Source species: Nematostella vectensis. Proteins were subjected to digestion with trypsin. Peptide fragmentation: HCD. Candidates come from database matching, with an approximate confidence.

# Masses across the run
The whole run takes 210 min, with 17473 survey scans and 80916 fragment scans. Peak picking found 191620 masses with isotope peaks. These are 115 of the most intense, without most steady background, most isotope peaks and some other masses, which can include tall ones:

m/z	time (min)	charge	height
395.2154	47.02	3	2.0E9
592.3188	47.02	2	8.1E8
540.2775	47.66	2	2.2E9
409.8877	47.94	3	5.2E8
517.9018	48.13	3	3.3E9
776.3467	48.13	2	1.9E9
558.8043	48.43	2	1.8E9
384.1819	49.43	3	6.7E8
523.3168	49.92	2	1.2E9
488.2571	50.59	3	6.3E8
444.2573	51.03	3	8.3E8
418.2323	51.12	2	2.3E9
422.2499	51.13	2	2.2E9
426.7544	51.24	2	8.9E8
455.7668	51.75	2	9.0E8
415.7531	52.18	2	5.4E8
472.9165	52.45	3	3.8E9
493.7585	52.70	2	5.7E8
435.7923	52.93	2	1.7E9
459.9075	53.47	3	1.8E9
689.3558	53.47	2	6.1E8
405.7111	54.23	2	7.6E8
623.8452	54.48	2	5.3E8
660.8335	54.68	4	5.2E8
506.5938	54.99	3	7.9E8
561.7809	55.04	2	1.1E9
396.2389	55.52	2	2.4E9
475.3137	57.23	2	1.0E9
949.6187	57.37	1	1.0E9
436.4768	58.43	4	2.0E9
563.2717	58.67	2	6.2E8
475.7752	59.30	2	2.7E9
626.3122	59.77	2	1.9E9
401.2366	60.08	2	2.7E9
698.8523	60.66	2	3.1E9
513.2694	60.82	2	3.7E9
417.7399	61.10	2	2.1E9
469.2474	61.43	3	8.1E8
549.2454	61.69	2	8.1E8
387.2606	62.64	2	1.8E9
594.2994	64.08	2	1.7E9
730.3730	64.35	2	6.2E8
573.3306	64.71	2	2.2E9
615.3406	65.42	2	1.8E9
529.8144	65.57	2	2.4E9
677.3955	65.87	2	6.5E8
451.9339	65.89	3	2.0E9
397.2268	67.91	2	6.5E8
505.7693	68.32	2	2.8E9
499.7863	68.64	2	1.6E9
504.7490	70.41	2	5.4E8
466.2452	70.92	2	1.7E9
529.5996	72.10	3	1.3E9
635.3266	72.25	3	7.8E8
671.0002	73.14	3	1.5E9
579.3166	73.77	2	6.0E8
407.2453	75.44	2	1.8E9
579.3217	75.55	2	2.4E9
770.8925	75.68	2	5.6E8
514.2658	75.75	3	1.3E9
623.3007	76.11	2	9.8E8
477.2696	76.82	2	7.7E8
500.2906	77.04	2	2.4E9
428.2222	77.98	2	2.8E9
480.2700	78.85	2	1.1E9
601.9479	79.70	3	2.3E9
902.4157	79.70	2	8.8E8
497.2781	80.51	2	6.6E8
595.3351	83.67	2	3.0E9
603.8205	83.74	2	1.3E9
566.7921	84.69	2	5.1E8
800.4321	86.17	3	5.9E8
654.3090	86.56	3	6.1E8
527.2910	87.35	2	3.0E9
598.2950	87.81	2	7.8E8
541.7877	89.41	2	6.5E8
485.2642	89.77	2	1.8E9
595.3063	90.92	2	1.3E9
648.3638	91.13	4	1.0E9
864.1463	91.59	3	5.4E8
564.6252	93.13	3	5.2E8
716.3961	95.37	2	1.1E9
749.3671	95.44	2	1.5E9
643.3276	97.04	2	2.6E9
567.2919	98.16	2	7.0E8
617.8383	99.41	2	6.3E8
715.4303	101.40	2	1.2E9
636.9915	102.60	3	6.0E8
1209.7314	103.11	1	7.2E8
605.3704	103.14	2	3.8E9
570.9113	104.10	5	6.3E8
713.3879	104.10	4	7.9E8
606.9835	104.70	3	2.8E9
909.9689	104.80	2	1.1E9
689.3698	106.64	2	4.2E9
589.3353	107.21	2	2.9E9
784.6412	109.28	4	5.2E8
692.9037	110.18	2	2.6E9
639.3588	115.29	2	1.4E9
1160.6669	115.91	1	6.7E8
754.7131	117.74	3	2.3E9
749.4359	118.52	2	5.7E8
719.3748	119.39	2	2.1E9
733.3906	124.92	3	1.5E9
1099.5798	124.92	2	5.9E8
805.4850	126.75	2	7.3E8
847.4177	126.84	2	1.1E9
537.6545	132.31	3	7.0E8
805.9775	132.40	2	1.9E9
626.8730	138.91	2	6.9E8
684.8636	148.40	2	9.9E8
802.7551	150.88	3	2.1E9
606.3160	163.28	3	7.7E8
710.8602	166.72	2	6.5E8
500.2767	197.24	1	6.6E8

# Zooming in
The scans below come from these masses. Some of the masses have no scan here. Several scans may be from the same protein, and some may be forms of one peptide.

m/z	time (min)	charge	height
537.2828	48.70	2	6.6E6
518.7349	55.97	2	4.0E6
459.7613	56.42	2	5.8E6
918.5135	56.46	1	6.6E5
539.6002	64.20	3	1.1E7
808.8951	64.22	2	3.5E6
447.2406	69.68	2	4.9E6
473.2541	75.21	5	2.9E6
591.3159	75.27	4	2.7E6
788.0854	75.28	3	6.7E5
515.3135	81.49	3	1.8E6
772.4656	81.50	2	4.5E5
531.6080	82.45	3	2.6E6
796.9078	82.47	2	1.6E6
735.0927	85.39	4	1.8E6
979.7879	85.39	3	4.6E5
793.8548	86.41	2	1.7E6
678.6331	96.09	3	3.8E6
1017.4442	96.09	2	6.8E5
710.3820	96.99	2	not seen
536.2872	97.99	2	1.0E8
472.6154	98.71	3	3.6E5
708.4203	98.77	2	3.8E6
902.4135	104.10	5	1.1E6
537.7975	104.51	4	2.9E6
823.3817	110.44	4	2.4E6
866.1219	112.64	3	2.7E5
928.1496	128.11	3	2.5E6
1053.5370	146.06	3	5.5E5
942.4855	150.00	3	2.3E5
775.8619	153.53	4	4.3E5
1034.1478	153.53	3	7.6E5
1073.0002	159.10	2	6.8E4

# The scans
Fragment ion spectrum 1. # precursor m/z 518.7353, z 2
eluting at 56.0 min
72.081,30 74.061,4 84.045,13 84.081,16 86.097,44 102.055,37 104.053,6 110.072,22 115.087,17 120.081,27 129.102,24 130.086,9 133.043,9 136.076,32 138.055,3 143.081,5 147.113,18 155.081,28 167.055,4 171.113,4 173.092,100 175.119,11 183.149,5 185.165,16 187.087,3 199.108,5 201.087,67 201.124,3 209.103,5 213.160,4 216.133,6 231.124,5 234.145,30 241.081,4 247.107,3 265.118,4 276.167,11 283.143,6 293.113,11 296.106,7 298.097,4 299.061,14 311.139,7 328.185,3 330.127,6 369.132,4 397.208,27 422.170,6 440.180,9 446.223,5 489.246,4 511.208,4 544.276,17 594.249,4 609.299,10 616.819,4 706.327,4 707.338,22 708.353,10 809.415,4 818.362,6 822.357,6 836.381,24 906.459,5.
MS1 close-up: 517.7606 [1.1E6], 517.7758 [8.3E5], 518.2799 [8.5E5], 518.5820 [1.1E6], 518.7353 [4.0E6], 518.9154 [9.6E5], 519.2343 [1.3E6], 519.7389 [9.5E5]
Assignments:
ion	m/z
y1	147.113
y2	234.145
y3	397.208
y4	544.276
y5	707.338
y6	836.381
b2	201.087
b3	330.127
y1-H2O	129.102
y1-NH3	130.086
y2-H2O	216.133
a2	173.092
int. EY-CO	265.118
int. YF-CO	283.143
int. EY	293.113
int. YF	311.139
int. EYF-H2O	422.170
int. EYF	440.180
immonium E-H2O	84.045
immonium K-NH3	84.081
immonium E	102.055
immonium F	120.081
immonium Y	136.076
Putative peptide: AEEYFYSK - 99%
Source protein: Endophilin-B1 (NEMVEDRAFT_v1g169360, A7SDK8)

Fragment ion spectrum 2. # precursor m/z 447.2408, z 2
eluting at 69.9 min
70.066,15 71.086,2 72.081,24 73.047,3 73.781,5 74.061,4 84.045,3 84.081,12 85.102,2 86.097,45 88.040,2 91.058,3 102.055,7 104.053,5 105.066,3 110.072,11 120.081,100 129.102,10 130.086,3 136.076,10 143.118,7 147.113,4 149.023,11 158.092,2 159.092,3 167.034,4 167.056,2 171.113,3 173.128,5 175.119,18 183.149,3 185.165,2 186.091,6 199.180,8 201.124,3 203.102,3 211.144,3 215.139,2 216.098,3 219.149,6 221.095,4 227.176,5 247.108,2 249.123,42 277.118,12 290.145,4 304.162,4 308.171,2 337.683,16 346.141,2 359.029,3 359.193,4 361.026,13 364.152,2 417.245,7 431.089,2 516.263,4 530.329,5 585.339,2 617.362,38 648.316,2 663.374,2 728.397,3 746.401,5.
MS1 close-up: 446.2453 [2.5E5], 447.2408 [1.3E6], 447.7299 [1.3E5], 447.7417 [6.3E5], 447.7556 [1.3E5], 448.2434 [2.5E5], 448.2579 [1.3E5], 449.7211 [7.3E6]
Assignments:
ion	m/z
y1	175.119
y2	304.162
y3	417.245
y4	530.329
y5	617.362
y6	746.401
b2	277.118
b3	364.152
y1-NH3	158.092
y6-H2O	728.397
b3-H2O	346.141
a2	249.123
int. SL-CO	173.128
int. LL-CO	199.180
int. SL	201.124
int. LL	227.176
immonium E-H2O	84.045
immonium L/I	86.097
immonium E	102.055
immonium F	120.081
Putative peptide: FESLLER - 99%
Source protein: Endophilin-B1 (NEMVEDRAFT_v1g169360, A7SDK8)

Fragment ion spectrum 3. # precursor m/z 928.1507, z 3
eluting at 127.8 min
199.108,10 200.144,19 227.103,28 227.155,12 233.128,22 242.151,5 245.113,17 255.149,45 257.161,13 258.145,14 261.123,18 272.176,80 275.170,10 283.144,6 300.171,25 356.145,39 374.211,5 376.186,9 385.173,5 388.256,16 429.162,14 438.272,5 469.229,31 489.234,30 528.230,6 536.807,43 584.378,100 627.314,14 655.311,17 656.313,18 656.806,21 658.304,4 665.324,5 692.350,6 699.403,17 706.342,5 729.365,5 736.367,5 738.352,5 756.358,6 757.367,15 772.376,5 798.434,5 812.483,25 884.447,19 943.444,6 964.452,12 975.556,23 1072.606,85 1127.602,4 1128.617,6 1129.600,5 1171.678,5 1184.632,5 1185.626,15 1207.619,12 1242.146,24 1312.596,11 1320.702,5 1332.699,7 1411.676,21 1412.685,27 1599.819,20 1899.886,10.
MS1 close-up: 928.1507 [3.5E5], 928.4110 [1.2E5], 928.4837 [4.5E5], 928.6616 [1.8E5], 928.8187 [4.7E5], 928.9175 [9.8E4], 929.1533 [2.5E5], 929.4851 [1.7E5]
Assignments:
ion	m/z
y2	275.170
y3	388.256
y5	584.378
y6	699.403
y7	812.483
y8	975.556
y9	1072.606
y9++	536.807
y10	1171.678
y14	1599.819
y21++	1242.146
b2	300.171
b5	655.311
y2-H2O	257.161
y2-NH3	258.145
a2	272.176
a5	627.314
int. PE-CO	199.108
int. PE	227.103
int. PY-CO	233.128
int. IQ	242.151
int. PY	261.123
int. PEE	356.145
int. PYL	374.211
int. PSED	429.162
int. PVIQ	438.272
int. LPEE	469.229
int. PYLD	489.234
int. PSEDV	528.230
int. PEELWT	756.358
Putative peptide: WLPEELWTKPSEDVPYLDPVIQK - 99%
Source protein: Cytochrome b-c1 complex subunit 7 (NEMVEDRAFT_v1g170417, A7SGK8)

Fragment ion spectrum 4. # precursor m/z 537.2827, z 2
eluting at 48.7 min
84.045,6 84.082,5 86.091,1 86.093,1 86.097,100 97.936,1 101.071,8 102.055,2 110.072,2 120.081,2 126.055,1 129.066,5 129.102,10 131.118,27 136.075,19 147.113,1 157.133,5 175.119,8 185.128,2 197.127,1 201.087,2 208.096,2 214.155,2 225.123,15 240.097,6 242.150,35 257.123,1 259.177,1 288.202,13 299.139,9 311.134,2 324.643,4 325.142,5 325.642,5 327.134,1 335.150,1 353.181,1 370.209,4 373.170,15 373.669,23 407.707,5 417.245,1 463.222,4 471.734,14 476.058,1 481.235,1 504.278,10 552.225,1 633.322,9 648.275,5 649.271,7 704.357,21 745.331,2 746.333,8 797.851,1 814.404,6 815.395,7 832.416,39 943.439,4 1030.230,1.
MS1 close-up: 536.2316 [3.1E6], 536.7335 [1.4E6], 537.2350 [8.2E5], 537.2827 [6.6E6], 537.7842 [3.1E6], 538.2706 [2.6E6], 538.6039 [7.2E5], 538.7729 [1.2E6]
Assignments:
ion	m/z
y1	175.119
y2	288.202
y3	417.245
y4	504.278
y5	633.322
y6	704.357
y7	832.416
b2	242.150
b3	370.209
y7-H2O	814.404
y7-NH3	815.395
y7-H2O++	407.707
y8-NH3	943.439
y8-H2O++	471.734
b2-NH3	225.123
b3-NH3	353.181
a2	214.155
int. AE	201.087
int. QQ	257.123
immonium E-H2O	84.045
immonium L/I	86.097
immonium Q	101.071
immonium E	102.055
Putative peptide: IQQAESELR - 99%
Source protein: Endophilin-B1 (NEMVEDRAFT_v1g169360, A7SDK8)

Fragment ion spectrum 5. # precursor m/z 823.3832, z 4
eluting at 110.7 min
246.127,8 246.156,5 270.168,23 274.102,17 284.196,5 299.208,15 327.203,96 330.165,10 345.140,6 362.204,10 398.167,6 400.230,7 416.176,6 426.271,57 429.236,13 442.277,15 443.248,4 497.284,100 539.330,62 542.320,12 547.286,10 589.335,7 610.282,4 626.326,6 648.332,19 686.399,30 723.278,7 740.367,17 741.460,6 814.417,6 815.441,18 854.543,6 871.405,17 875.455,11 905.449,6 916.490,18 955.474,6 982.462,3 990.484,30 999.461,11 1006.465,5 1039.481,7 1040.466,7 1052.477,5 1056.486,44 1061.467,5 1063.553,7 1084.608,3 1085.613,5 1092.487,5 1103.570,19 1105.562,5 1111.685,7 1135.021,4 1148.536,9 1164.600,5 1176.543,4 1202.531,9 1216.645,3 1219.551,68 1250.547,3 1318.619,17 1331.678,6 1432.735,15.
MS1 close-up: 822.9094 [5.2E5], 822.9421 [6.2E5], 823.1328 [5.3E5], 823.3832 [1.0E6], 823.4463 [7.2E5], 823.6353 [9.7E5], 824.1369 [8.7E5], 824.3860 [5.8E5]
Assignments: no ion series assigned
Putative peptide: not identified

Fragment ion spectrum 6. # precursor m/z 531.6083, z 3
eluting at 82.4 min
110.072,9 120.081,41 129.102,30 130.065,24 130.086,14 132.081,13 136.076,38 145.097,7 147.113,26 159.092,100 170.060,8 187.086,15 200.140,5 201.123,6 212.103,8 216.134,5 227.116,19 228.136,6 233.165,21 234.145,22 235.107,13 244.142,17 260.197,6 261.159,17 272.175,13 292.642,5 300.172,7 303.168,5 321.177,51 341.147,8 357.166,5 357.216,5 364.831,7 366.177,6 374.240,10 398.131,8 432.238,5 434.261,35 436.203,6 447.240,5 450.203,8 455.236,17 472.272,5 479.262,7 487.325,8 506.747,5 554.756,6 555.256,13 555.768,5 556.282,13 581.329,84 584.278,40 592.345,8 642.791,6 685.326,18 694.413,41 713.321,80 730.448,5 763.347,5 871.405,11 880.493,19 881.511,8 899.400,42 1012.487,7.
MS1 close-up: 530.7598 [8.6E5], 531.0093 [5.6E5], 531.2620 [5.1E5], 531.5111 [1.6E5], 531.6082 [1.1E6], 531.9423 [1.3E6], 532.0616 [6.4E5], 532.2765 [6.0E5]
Assignments:
ion	m/z
y1	147.113
y2	234.145
y3	321.177
y4	434.261
y5	581.329
y6	694.413
y7	880.493
b2	244.142
b4	455.236
b5	584.278
b5++	292.642
b6	713.321
b6++	357.166
b7	899.400
b7++	450.203
b8	1012.487
b8++	506.747
y1-H2O	129.102
y1-NH3	130.086
y2-H2O	216.134
y3-H2O	303.168
y7-NH3++	432.238
b2-NH3	227.116
a5	556.282
a6	685.326
a7	871.405
int. LS	201.123
int. PN	212.103
int. IF-CO	233.165
int. IF	261.159
int. WI-CO	272.175
int. WI	300.172
int. PNE	341.147
int. WIF	447.240
immonium F	120.081
immonium W	159.092
Putative peptide: SRPNEEWIFLSSK - 99%
Source protein: GDP-L-fucose synthase (NEMVEDRAFT_v1g124032, A7SMS4)

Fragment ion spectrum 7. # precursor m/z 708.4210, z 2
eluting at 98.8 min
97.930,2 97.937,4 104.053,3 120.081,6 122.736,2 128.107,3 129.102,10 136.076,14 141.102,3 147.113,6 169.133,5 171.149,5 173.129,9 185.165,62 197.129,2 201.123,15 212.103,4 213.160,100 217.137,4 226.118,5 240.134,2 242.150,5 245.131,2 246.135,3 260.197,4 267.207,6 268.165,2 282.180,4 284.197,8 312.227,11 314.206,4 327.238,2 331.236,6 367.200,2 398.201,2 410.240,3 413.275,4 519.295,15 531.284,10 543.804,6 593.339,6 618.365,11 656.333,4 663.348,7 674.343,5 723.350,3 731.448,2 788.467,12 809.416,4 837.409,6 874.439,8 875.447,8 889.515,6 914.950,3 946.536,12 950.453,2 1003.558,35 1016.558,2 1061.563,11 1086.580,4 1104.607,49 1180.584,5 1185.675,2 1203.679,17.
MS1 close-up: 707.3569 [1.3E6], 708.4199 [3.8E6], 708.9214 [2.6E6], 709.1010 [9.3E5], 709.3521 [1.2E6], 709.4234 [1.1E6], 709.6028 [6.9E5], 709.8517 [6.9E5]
Assignments:
ion	m/z
y1	147.113
y2	260.197
y3	331.236
y5	519.295
y6	618.365
y7	731.448
y8	788.467
y9	889.515
y10	946.536
y11	1003.558
y12	1104.607
y13	1203.679
b2	213.160
b3	312.227
b4	413.275
y1-H2O	129.102
y3-NH3	314.206
y12-H2O++	543.804
y13-H2O	1185.675
y13-H2O++	593.339
a2	185.165
int. VT-CO	173.129
int. VT	201.123
immonium M	104.053
Putative peptide: VLVTGGTGLVGMALK - 99%
Source protein: GDP-L-fucose synthase (NEMVEDRAFT_v1g124032, A7SMS4)

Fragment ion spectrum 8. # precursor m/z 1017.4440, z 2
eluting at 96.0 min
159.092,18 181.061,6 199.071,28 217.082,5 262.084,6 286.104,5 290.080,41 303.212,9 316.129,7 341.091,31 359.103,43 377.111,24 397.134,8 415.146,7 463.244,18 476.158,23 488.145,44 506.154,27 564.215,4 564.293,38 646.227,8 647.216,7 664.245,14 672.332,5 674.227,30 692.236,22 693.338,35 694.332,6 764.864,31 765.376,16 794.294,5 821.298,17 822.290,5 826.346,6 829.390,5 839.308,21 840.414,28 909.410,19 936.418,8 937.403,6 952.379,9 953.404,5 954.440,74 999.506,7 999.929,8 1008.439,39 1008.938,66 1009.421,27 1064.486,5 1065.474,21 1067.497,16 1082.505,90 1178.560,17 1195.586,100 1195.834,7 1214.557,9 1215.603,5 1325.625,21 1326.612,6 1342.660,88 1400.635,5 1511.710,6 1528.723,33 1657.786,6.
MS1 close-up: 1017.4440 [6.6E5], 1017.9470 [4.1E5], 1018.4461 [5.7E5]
Assignments:
ion	m/z
y2	303.212
y3	463.244
y4	564.293
y5	693.338
y6	840.414
y7	954.440
y8	1082.505
y9	1195.586
y10	1342.660
y11	1528.723
y11++	764.864
y12	1657.786
y12++	829.390
y13++	909.410
b2	217.082
b3	377.111
b4	506.154
b5	692.236
b6	839.308
b7	952.379
y7-H2O	936.418
y7-NH3	937.403
y8-H2O	1064.486
y8-NH3	1065.474
y9-NH3	1178.560
y10-NH3	1325.625
y11-NH3	1511.710
b2-H2O	199.071
b3-H2O	359.103
b4-H2O	488.145
b5-H2O	674.227
b6-H2O	821.298
precursor-H2O++	1008.439
precursor-NH3++	1008.938
int. TC[Carbamidomethyl]	262.084
int. C[Carbamidomethyl]E	290.080
int. EW	316.129
int. C[Carbamidomethyl]EW	476.158
immonium W	159.092
Putative peptide: ESC[Carbamidomethyl]EWFLQNFETC[Carbamidomethyl]RK - 99%
Source protein: GDP-L-fucose synthase (NEMVEDRAFT_v1g124032, A7SMS4)

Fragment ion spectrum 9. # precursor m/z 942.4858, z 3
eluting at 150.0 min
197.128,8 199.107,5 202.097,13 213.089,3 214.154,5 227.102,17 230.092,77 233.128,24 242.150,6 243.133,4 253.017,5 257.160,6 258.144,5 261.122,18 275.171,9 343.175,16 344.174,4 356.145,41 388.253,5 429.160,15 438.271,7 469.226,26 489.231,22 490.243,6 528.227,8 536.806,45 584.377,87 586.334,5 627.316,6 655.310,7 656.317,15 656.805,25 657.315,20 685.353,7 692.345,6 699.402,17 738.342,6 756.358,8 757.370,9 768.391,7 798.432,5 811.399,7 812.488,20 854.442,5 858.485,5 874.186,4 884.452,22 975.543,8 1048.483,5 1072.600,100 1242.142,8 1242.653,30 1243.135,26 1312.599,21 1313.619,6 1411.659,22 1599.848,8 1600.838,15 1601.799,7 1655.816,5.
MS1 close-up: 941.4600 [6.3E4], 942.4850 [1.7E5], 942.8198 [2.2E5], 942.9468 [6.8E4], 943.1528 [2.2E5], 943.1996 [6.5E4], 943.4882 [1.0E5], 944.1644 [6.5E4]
Against scan 3, the neutral mass is about 43.01 Da heavier. Shared peaks include that scan's y3, y5, y6, y7, y8, y9, y9++ and y21++. Shifted by that mass: that scan's b2 to 343.175.
Assignments:
ion	m/z
y2	275.171
y3	388.253
y5	584.377
y6	699.402
y7	812.488
y8	975.543
y9	1072.600
y9++	536.806
y10++	586.334
y21++	1242.142
b1	230.092
b2	343.175
b6	811.399
y2-H2O	257.160
y2-NH3	258.144
a1	202.097
int. VP	197.128
int. PE-CO	199.107
int. DP	213.089
int. IQ-CO	214.154
int. PE	227.102
int. PY-CO	233.128
int. IQ	242.150
int. EL	243.133
int. PY	261.122
int. PEE	356.145
int. PSED	429.160
int. PVIQ	438.271
int. LPEE	469.226
int. PYLD	489.231
int. PSEDV	528.227
int. PEELW	655.310
int. PYLDPV	685.353
int. PEELWT	756.358
Putative peptide: [Carbamyl]-WLPEELWTKPSEDVPYLDPVIQK - 90%
Source protein: Cytochrome b-c1 complex subunit 7 (NEMVEDRAFT_v1g170417, A7SGK8)

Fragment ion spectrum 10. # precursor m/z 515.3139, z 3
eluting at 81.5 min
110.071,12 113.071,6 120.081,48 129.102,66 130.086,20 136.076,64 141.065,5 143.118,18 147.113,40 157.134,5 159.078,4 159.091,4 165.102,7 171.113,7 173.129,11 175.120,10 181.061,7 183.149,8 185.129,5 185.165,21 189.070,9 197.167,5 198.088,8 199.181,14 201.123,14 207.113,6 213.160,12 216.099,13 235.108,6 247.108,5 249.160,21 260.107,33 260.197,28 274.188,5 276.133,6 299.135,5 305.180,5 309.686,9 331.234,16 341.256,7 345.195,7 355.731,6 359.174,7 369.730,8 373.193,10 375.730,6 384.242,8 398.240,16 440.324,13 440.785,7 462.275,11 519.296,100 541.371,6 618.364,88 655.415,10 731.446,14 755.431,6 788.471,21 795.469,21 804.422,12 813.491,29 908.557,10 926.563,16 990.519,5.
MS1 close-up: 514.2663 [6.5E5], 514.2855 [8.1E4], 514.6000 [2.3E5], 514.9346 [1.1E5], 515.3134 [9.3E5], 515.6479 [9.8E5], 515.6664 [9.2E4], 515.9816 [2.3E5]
Compared with scan 7, the neutral mass is about 128.09 Da heavier. Recurring here: that scan's y1, y2, y3, y5, y6, y7 and y8. Moved by the same mass: that scan's b2 to 341.256 (b3 here), b3 to 440.324 (b4 here), b4 to 541.371 (b5 here).
Assignments:
ion	m/z
y1	147.113
y2	260.197
y3	331.234
y4	462.275
y5	519.296
y6	618.364
y6++	309.686
y7	731.446
y8	788.471
b3	341.256
b4	440.324
b5	541.371
b7	655.415
b9	813.491
b10	926.563
y1-H2O	129.102
y1-NH3	130.086
b8-H2O++	369.730
b9-H2O	795.469
b9-H2O++	398.240
b10-H2O	908.557
int. TG-H2O	141.065
int. GL-CO	143.118
int. AL-CO	157.134
int. TG	159.078
int. GL	171.113
int. VT-CO	173.129
int. AL	185.129
int. VL-CO	185.165
int. GM	189.070
int. TGG-H2O	198.088
int. VT	201.123
int. VL	213.160
int. TGG	216.099
int. GMA	260.107
int. VGMA	359.174
int. GMAL	373.193
Putative peptide: KVLVTGGTGLVGMALK - 99%
Source protein: GDP-L-fucose synthase (NEMVEDRAFT_v1g124032, A7SMS4)

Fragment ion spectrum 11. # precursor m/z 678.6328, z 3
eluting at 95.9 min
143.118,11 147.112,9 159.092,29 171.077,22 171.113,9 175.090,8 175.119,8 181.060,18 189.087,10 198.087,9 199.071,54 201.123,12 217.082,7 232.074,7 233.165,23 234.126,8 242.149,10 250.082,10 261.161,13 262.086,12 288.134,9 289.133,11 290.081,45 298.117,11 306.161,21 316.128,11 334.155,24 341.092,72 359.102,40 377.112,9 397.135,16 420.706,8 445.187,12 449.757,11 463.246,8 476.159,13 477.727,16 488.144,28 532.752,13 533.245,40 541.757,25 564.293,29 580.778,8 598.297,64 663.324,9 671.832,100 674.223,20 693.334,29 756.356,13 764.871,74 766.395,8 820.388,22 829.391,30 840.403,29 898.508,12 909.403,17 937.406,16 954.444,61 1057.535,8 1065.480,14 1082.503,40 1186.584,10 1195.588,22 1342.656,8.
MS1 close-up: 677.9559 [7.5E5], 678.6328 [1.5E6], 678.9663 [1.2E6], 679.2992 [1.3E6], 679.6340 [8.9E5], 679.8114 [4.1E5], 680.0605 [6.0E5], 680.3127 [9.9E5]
The same neutral mass as scan 8, in a different charge state and at about the same time. The peaks in common include that scan's y6, y7, y8, y9, y10, y11++, y12++ and y13++.
Assignments:
ion	m/z
y1	147.112
y3	463.246
y4	564.293
y5	693.334
y6	840.403
y6++	420.706
y7	954.444
y7++	477.727
y8	1082.503
y8++	541.757
y9	1195.588
y9++	598.297
y10	1342.656
y10++	671.832
y11++	764.871
y12++	829.391
y13++	909.403
b2	217.082
b3	377.112
y8-NH3	1065.480
y8-H2O++	532.752
y8-NH3++	533.245
y10-NH3++	663.324
y11-NH3++	756.356
y12-H2O++	820.388
b2-H2O	199.071
b3-H2O	359.102
b4-H2O	488.144
b5-H2O	674.223
a2	189.087
int. FL-CO	233.165
int. LQ	242.149
int. FL	261.161
int. TC[Carbamidomethyl]	262.086
int. EW-CO	288.134
int. C[Carbamidomethyl]E	290.081
int. EW-H2O	298.117
int. WF-CO	306.161
int. EW	316.128
int. WF	334.155
int. C[Carbamidomethyl]EW	476.159
immonium W	159.092
Putative peptide: ESC[Carbamidomethyl]EWFLQNFETC[Carbamidomethyl]RK - 99%
Source protein: GDP-L-fucose synthase (NEMVEDRAFT_v1g124032, A7SMS4)

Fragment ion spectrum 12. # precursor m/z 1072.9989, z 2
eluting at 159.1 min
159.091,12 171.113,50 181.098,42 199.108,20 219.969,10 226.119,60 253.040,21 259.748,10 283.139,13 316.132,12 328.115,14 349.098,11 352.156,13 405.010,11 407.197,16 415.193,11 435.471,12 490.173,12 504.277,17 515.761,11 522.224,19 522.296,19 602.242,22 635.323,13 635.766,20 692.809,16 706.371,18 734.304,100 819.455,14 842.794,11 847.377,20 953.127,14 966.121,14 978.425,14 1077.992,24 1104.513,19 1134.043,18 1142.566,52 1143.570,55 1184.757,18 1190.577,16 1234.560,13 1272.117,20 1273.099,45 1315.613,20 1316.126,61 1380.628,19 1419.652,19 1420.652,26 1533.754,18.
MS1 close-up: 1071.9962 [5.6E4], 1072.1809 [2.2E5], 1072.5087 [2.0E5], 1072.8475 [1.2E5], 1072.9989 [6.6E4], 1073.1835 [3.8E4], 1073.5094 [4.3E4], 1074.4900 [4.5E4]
Assignments: no ion series assigned
Putative peptide: no reliable match

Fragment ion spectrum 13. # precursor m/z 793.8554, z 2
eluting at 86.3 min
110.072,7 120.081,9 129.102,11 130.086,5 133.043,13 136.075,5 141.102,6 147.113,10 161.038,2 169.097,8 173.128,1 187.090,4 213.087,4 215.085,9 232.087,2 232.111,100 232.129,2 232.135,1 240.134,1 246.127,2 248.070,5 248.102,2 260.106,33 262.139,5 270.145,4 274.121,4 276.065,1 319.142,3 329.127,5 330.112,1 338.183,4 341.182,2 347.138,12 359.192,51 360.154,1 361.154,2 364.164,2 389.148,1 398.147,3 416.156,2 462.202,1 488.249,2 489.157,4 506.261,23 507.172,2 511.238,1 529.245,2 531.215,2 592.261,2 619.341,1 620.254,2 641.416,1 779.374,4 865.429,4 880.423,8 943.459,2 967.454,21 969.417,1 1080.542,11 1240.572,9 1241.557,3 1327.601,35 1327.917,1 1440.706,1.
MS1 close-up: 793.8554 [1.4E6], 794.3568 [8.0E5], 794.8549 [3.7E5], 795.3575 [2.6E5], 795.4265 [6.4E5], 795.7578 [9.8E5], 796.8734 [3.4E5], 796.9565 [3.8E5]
Assignments:
ion	m/z
y1	147.113
y2	262.139
y3	359.192
y4	506.261
y5	619.341
y6	779.374
y7	880.423
y8	967.454
y9	1080.542
y10	1240.572
y11	1327.601
b2	260.106
b3	347.138
b4	507.172
b5	620.254
y1-H2O	129.102
y1-NH3	130.086
y3-H2O	341.182
y4-H2O	488.249
b3-H2O	329.127
b4-H2O	489.157
a1	133.043
a2	232.111
a3	319.142
a5	592.261
int. PD	213.087
int. C[Carbamidomethyl]L-CO	246.127
int. SC[Carbamidomethyl]	248.070
int. C[Carbamidomethyl]L	274.121
int. FPD	360.154
int. SC[Carbamidomethyl]L	361.154
int. C[Carbamidomethyl]LST	462.202
immonium F	120.081
Putative peptide: C[Carbamidomethyl]VSC[Carbamidomethyl]LSTC[Carbamidomethyl]IFPDK - 99%
Source protein: GDP-L-fucose synthase (NEMVEDRAFT_v1g124032, A7SMS4)

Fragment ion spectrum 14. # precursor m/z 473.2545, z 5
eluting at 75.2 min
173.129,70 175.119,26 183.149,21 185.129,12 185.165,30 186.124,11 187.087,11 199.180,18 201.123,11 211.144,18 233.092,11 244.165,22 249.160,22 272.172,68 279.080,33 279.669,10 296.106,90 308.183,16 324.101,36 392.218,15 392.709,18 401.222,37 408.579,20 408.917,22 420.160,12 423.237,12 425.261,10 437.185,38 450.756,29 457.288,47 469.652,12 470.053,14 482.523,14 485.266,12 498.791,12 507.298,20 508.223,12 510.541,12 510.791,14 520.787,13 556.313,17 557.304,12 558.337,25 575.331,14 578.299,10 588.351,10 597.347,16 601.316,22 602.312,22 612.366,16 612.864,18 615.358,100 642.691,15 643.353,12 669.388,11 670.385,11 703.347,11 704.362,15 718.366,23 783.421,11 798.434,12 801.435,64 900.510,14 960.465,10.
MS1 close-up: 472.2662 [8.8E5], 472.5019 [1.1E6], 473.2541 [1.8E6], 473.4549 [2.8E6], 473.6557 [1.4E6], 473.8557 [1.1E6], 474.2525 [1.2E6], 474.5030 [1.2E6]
Assignments:
ion	m/z
y1	175.119
y2	272.172
y4	457.288
y5	558.337
y5++	279.669
y6	615.358
y6++	308.183
y7	801.435
y7++	401.222
y8	900.510
y8++	450.756
y9++	507.298
y11++	612.366
y11+++	408.579
y15+++	575.331
y17+++	642.691
b2	324.101
b3	437.185
b4	508.223
b15+++	602.312
y6-H2O	597.347
y7-H2O	783.421
y7-H2O++	392.218
y7-NH3++	392.709
a2	296.106
precursor-H2O^5	469.652
int. PL-CO	183.149
int. LA	185.129
int. GK	186.124
int. PL	211.144
y11+++ 13C	408.917
y11++ 13C	612.864
Putative peptide: C[Carbamidomethyl]YLAMKEDKPLIVWGTGKPR - 99%
Source protein: GDP-L-fucose synthase (NEMVEDRAFT_v1g124032, A7SMS4)

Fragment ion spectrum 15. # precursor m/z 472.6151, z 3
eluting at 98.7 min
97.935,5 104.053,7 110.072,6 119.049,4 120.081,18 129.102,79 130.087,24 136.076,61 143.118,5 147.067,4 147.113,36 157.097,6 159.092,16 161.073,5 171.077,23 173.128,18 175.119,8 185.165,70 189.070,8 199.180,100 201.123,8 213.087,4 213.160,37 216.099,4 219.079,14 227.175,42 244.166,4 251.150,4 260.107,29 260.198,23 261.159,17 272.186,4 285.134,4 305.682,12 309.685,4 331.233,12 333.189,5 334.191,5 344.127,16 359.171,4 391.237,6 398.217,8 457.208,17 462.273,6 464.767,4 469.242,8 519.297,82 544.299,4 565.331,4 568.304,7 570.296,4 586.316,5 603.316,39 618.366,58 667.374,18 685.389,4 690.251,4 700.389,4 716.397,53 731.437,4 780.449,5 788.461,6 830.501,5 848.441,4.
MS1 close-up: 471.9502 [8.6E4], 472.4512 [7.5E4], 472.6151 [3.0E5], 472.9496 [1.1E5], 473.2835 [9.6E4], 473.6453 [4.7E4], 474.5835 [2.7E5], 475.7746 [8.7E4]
The same neutral mass as scan 7, in a different charge state and at about the same time. Recurring here: that scan's b2, y1, y2, y3, y5 and y6.
Assignments:
ion	m/z
y1	147.113
y2	260.198
y3	331.233
y4	462.273
y5	519.297
y6	618.366
y6++	309.685
b2	213.160
b8	685.389
y1-H2O	129.102
y1-NH3	130.087
y10-H2O++	464.767
y12-NH3++	544.299
b8-H2O	667.374
a2	185.165
int. TGG	216.099
int. GMA	260.107
immonium M	104.053
Putative peptide: VLVTGGTGLVGMALK - 99%
Source protein: GDP-L-fucose synthase (NEMVEDRAFT_v1g124032, A7SMS4)

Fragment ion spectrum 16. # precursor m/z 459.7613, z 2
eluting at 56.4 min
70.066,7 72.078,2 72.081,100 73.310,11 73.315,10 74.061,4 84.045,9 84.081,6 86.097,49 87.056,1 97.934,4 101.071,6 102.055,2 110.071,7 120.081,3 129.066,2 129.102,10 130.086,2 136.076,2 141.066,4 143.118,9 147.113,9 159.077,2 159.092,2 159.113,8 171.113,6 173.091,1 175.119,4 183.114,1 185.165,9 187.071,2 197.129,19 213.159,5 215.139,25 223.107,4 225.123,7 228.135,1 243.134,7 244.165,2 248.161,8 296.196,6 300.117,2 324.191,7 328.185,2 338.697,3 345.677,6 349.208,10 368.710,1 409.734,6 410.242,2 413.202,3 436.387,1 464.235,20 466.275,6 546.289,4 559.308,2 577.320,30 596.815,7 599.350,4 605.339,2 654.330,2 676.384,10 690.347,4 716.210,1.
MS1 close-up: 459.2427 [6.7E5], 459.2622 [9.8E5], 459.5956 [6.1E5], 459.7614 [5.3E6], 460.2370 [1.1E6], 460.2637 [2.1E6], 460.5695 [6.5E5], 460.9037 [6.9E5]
Assignments:
ion	m/z
y1	147.113
y2	248.161
y3	349.208
y4	464.235
y5	577.320
y6	676.384
y6++	338.697
b2	243.134
y1-H2O	129.102
y1-NH3	130.086
y5-H2O	559.308
b2-H2O	225.123
b3-H2O	324.191
a1	102.055
a2	215.139
int. LV-CO	185.165
int. LV	213.159
int. VLD	328.185
immonium V	72.081
immonium T	74.061
immonium E-H2O	84.045
immonium K-NH3	84.081
immonium L/I	86.097
Putative peptide: ELVLDTTK - 99%
Source protein: GDP-L-fucose synthase (NEMVEDRAFT_v1g124032, A7SMS4)

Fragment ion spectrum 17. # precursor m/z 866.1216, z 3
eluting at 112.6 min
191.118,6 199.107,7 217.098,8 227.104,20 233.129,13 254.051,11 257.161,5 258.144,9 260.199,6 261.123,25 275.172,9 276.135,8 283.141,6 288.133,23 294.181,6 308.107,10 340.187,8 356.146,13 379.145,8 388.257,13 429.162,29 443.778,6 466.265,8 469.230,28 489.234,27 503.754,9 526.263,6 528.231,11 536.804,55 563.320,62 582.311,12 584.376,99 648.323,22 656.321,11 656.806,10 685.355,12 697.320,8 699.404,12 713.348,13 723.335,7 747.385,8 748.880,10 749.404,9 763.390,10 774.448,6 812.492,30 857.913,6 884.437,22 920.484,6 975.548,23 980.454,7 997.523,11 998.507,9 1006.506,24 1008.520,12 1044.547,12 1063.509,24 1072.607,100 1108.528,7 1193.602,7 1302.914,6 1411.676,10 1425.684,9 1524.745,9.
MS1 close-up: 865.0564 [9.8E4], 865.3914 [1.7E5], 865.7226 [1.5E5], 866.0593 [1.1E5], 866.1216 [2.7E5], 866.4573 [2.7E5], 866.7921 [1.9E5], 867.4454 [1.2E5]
Against scan 3, the neutral mass is about 186.09 Da lighter. Shared peaks include scan 3's y2, y3, y5, y6, y7, y8, y9 and y9++. Shifted by that mass: scan 3's b5 to 469.230 (b4 here).
Assignments:
ion	m/z
y2	275.172
y3	388.257
y5	584.376
y6	699.404
y7	812.492
y8	975.548
y9	1072.607
y9++	536.804
y20++	1193.602
b3	340.187
b4	469.230
b5	582.311
b8	997.523
b12	1425.684
b12++	713.348
b13	1524.745
y2-H2O	257.161
y2-NH3	258.144
b15-NH3++	884.437
int. PE-CO	199.107
int. PE	227.104
int. PY-CO	233.129
int. PY	261.123
int. WT	288.133
int. PEE	356.146
int. PSED	429.162
int. PYLD	489.234
int. PSEDV	528.231
int. PYLDPV	685.355
Putative peptide: LPEELWTKPSEDVPYLDPVIQK - 99%
Source protein: Cytochrome b-c1 complex subunit 7 (NEMVEDRAFT_v1g170417, A7SGK8)

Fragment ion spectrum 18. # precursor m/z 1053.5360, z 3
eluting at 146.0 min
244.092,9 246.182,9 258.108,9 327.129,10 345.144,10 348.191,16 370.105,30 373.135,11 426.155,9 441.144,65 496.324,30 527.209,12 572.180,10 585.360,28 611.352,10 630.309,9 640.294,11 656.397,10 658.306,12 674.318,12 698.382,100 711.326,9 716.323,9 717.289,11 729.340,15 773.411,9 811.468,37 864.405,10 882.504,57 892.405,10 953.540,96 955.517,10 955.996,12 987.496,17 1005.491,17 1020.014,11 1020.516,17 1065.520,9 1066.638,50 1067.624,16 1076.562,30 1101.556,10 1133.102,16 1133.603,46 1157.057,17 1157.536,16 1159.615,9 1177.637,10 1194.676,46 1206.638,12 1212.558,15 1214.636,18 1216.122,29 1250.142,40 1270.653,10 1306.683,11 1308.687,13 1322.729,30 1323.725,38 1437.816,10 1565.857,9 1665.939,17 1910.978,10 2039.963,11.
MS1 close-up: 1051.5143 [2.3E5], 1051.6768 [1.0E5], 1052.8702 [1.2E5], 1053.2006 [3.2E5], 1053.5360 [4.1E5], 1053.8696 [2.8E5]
Assignments:
ion	m/z
y2	246.182
y4	496.324
y5	611.352
y6	698.382
y7	811.468
y8	882.504
y9	953.540
y10	1066.638
y11	1194.676
y12	1322.729
y15	1665.939
y18++	1020.014
y19++	1076.562
y20++	1133.102
y21++	1214.636
y22++	1250.142
y23++	1306.683
b3	258.108
b7	658.306
b8	729.340
b9	892.405
b10	1005.491
b5-H2O	426.155
b6-H2O	527.209
b7-H2O	640.294
b8-H2O	711.326
a7	630.309
a9	864.405
int. EGG	244.092
int. LAY	348.191
int. EGGE	373.135
y18++ 13C	1020.516
y20++ 13C	1133.603
y12 13C	1323.725
Putative peptide: AEGGETLAYLIEEDTELQQLAAISDHLVK with an M+2 precursor - 99%
Source protein: Armadillo repeat-containing protein 8 (NEMVEDRAFT_v1g162089, A7RRY8)

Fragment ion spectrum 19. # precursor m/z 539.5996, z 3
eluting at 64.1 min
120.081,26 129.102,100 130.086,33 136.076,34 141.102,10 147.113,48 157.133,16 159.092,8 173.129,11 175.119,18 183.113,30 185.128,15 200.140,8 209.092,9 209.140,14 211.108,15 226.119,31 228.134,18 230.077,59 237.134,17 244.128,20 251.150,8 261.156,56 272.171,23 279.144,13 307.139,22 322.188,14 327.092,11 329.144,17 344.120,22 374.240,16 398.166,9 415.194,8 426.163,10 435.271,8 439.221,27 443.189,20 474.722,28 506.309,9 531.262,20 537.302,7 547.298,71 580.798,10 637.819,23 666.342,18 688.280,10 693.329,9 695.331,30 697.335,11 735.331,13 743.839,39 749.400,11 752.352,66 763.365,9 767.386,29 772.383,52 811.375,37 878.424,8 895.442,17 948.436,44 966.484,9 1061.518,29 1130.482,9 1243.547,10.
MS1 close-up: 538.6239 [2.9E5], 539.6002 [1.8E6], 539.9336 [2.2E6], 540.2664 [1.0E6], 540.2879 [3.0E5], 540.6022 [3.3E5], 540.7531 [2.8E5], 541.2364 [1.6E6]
Assignments:
ion	m/z
y1	147.113
y2	261.156
y3	374.240
y4	537.302
y5	697.335
y6	811.375
y7	948.436
y7++	474.722
y8	1061.518
y8++	531.262
y9++	580.798
y10++	637.819
y11++	695.331
y12++	752.352
b2	228.134
b10	1243.547
y1-H2O	129.102
y1-NH3	130.086
y2-NH3	244.128
y12-NH3++	743.839
b2-NH3	211.108
a2	200.140
int. ND	230.077
int. LH	251.150
int. DNV	329.144
int. NDN	344.120
int. NDNV	443.189
immonium Y	136.076
Putative peptide: INDNVLHNC[Carbamidomethyl]YLNK - 99%
Source protein: GDP-L-fucose synthase (NEMVEDRAFT_v1g124032, A7SMS4)

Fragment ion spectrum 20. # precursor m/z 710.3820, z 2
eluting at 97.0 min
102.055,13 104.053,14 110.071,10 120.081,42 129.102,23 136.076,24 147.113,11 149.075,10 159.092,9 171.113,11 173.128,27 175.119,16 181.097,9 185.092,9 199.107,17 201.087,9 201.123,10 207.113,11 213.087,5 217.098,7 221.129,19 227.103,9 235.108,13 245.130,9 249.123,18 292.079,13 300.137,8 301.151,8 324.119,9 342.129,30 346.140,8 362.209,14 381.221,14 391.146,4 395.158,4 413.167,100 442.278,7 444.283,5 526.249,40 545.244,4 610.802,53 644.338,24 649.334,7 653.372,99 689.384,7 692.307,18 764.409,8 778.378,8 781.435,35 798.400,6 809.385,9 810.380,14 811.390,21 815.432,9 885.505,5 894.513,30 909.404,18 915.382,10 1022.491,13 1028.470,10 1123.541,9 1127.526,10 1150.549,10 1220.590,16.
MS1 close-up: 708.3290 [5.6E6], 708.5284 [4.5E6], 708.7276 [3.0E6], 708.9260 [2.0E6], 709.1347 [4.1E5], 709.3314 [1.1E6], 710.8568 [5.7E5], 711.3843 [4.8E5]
Assignments:
ion	m/z
y1	175.119
y4	442.278
y6	653.372
y7	781.435
y8	894.513
b2	213.087
b3	342.129
b4	413.167
b5	526.249
y7-NH3	764.409
b3-H2O	324.119
b4-H2O	395.158
a2	185.092
immonium E	102.055
Putative peptide: [Gln->pyro-Glu]-QTEALLQPNPGIR - 99%
Source protein: Endophilin-B1 (NEMVEDRAFT_v1g169360, A7SDK8)

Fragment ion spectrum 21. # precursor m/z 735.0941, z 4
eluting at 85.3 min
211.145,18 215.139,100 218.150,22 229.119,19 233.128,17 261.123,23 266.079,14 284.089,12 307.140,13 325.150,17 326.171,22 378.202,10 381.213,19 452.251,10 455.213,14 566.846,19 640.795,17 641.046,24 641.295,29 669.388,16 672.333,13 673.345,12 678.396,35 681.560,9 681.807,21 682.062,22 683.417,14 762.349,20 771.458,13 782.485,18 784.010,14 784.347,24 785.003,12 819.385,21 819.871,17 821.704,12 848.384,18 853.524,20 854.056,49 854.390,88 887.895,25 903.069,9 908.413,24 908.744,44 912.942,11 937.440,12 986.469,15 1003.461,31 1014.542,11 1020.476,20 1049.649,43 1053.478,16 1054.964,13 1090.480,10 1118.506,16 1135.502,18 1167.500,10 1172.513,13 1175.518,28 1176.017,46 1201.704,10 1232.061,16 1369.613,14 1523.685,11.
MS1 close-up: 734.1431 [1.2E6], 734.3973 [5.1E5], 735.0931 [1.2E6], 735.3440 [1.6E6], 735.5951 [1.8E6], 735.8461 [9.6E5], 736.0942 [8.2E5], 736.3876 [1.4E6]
Assignments:
ion	m/z
y2	218.150
y3	381.213
y4	452.251
y6	672.333
y9	1020.476
y10	1135.502
y12	1369.613
y14	1523.685
y14++	762.349
y16++	887.895
y17++	937.440
y19++	1053.478
y21++	1175.518
y21+++	784.010
y22++	1232.061
y22+++	821.704
y23+++	854.056
y23++++	640.795
y24+++	908.413
y24++++	681.560
b2	215.139
b3	378.202
y9-NH3	1003.461
int. PID	326.171
int. PIDE	455.213
y23++++ 13C	641.046
y23++++ 13C2	641.295
y24++++ 13C	681.807
y24++++ 13C2	682.062
y21+++ 13C	784.347
y23+++ 13C	854.390
y24+++ 13C	908.744
y21++ 13C	1176.017
Putative peptide: TIYPIDETMVHNGPPHDSNFGYAYAK - 99%
Source protein: GDP-L-fucose synthase (NEMVEDRAFT_v1g124032, A7SMS4)

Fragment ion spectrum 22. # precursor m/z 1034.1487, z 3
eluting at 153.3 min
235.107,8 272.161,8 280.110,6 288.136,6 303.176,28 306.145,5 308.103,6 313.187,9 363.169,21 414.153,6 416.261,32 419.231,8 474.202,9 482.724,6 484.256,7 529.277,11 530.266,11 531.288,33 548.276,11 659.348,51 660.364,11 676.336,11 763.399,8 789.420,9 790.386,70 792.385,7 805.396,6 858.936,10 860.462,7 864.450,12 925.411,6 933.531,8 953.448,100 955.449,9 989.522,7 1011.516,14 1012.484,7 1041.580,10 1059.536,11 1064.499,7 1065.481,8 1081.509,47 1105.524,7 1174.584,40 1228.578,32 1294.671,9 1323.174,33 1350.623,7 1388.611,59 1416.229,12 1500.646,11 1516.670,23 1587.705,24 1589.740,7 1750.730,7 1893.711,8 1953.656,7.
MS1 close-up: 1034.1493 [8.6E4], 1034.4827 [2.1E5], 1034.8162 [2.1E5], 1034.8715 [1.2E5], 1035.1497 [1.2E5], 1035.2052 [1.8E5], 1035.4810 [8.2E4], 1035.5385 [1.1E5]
Assignments:
ion	m/z
y2	303.176
y3	416.261
y4	531.288
y5	659.348
y6	790.386
y7	953.448
y8	1081.509
y9	1228.578
y10	1388.611
y11	1516.670
y12	1587.705
b3	313.187
b6	660.364
b7	789.420
b8	860.462
b10	1059.536
b5-H2O	529.277
b5-NH3	530.266
int. SF	235.107
int. QSF	363.169
Putative peptide: ALQSFIEAQAQYYAQC[Carbamidomethyl]FQYMQDLQR - 99%
Source protein: Endophilin-B1 (NEMVEDRAFT_v1g169360, A7SDK8)
Likely co-fragmented peptide: SALWGGSLLRPEATGYGLVYFTAEMLATK (3+), giving b3 272.161, y7 763.399, y8 864.450, y9 1011.516, b10 1041.580, y10 1174.584

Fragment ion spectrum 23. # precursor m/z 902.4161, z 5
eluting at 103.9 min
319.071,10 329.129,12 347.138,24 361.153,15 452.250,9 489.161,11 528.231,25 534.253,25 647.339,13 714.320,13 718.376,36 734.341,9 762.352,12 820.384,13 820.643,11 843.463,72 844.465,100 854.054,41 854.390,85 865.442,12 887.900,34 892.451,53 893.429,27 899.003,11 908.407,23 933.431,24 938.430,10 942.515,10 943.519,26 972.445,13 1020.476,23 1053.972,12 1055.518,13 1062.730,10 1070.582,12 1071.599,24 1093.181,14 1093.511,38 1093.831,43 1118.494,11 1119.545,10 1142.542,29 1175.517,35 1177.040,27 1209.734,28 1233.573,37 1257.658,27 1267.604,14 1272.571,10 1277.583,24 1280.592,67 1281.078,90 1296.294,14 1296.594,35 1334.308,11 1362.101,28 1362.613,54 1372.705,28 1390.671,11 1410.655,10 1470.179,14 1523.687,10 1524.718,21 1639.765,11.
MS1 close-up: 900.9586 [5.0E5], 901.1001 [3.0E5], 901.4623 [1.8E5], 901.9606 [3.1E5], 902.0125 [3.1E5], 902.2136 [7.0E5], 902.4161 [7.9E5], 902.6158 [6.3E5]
Assignments:
ion	m/z
y4	452.250
y8	933.431
y9	1020.476
y11	1272.571
y14	1523.687
y14++	762.352
y16++	887.900
y21++	1175.517
y23++	1280.592
y23+++	854.054
y24++	1362.101
y24+++	908.407
y29+++	1093.181
b3	347.138
y10-NH3	1118.494
y27-NH3++	1524.718
b3-H2O	329.129
b4-H2O	489.161
int. SC[Carbamidomethyl]L	361.153
int. PDKTIY	718.376
y23+++ 13C	854.390
y29+++ 13C	1093.511
y24++ 13C	1362.613
Putative peptide: C[Carbamidomethyl]VSC[Carbamidomethyl]LSTC[Carbamidomethyl]IFPDKTIYPIDETMVHNGPPHDSNFGYAYAK with an M+3 precursor - 60%; alternatively C[Carbamidomethyl]VSC[Carbamidomethyl]LSTC[Carbamidomethyl]IFPDKTIYPIDETMVHN[Deamidated]GPPHDSNFGYAYAK with an M+2 precursor - 30%
Source protein: GDP-L-fucose synthase (NEMVEDRAFT_v1g124032, A7SMS4)

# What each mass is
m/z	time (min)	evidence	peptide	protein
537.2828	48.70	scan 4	IQQAESELR	Endophilin-B1 (A7SDK8)
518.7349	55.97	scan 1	AEEYFYSK	Endophilin-B1 (A7SDK8)
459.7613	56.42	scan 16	ELVLDTTK	GDP-L-fucose synthase (A7SMS4)
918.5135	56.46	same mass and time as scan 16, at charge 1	ELVLDTTK	GDP-L-fucose synthase (A7SMS4)
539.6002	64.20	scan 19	INDNVLHNC[Carbamidomethyl]YLNK	GDP-L-fucose synthase (A7SMS4)
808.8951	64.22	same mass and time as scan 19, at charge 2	INDNVLHNC[Carbamidomethyl]YLNK	GDP-L-fucose synthase (A7SMS4)
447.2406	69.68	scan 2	FESLLER	Endophilin-B1 (A7SDK8)
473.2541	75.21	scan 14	C[Carbamidomethyl]YLAMKEDKPLIVWGTGKPR	GDP-L-fucose synthase (A7SMS4)
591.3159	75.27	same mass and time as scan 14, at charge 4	C[Carbamidomethyl]YLAMKEDKPLIVWGTGKPR	GDP-L-fucose synthase (A7SMS4)
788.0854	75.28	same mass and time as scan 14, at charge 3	C[Carbamidomethyl]YLAMKEDKPLIVWGTGKPR	GDP-L-fucose synthase (A7SMS4)
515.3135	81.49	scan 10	KVLVTGGTGLVGMALK	GDP-L-fucose synthase (A7SMS4)
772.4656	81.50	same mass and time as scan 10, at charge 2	KVLVTGGTGLVGMALK	GDP-L-fucose synthase (A7SMS4)
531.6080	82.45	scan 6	SRPNEEWIFLSSK	GDP-L-fucose synthase (A7SMS4)
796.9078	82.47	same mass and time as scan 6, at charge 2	SRPNEEWIFLSSK	GDP-L-fucose synthase (A7SMS4)
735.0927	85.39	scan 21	TIYPIDETMVHNGPPHDSNFGYAYAK	GDP-L-fucose synthase (A7SMS4)
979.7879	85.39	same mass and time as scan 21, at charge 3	TIYPIDETMVHNGPPHDSNFGYAYAK	GDP-L-fucose synthase (A7SMS4)
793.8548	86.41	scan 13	C[Carbamidomethyl]VSC[Carbamidomethyl]LSTC[Carbamidomethyl]IFPDK	GDP-L-fucose synthase (A7SMS4)
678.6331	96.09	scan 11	ESC[Carbamidomethyl]EWFLQNFETC[Carbamidomethyl]RK	GDP-L-fucose synthase (A7SMS4)
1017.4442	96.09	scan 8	ESC[Carbamidomethyl]EWFLQNFETC[Carbamidomethyl]RK	GDP-L-fucose synthase (A7SMS4)
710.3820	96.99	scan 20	[Gln->pyro-Glu]-QTEALLQPNPGIR	Endophilin-B1 (A7SDK8)
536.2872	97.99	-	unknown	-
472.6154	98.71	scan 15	VLVTGGTGLVGMALK	GDP-L-fucose synthase (A7SMS4)
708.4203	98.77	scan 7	VLVTGGTGLVGMALK	GDP-L-fucose synthase (A7SMS4)
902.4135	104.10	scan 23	C[Carbamidomethyl]VSC[Carbamidomethyl]LSTC[Carbamidomethyl]IFPDKTIYPIDETMVHNGPPHDSNFGYAYAK with an M+3 precursor (uncertain)	GDP-L-fucose synthase (A7SMS4)
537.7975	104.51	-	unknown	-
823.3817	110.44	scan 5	unknown	-
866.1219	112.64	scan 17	LPEELWTKPSEDVPYLDPVIQK	Cytochrome b-c1 complex subunit 7 (A7SGK8)
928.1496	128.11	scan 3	WLPEELWTKPSEDVPYLDPVIQK	Cytochrome b-c1 complex subunit 7 (A7SGK8)
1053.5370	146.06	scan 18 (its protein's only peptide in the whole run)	AEGGETLAYLIEEDTELQQLAAISDHLVK with an M+2 precursor	Armadillo repeat-containing protein 8 (A7RRY8) (rests on one peptide)
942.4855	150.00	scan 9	[Carbamyl]-WLPEELWTKPSEDVPYLDPVIQK	Cytochrome b-c1 complex subunit 7 (A7SGK8)
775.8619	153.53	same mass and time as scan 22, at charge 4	ALQSFIEAQAQYYAQC[Carbamidomethyl]FQYMQDLQR	Endophilin-B1 (A7SDK8)
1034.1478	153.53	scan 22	ALQSFIEAQAQYYAQC[Carbamidomethyl]FQYMQDLQR	Endophilin-B1 (A7SDK8)
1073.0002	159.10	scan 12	unknown	-

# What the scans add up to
- Scans 1, 2, 4, 20 and 22: 5 peptides of Endophilin-B1 (NEMVEDRAFT_v1g169360, A7SDK8). These scans cover residues 42-48, 62-82, 188-196 and 226-250 of its 347 residues.
- Scans 3, 9 and 17: 2 peptides of Cytochrome b-c1 complex subunit 7 (NEMVEDRAFT_v1g170417, A7SGK8). These scans cover residues 80-102 of its 116 residues.
- Scans 6, 7, 8, 10, 11, 13, 14, 15, 16, 19, 21 and 23: 10 peptides of GDP-L-fucose synthase (NEMVEDRAFT_v1g124032, A7SMS4). These scans cover residues 19-34, 42-54, 103-115, 119-157, 205-224, 278-285 and 317-331 of its 331 residues.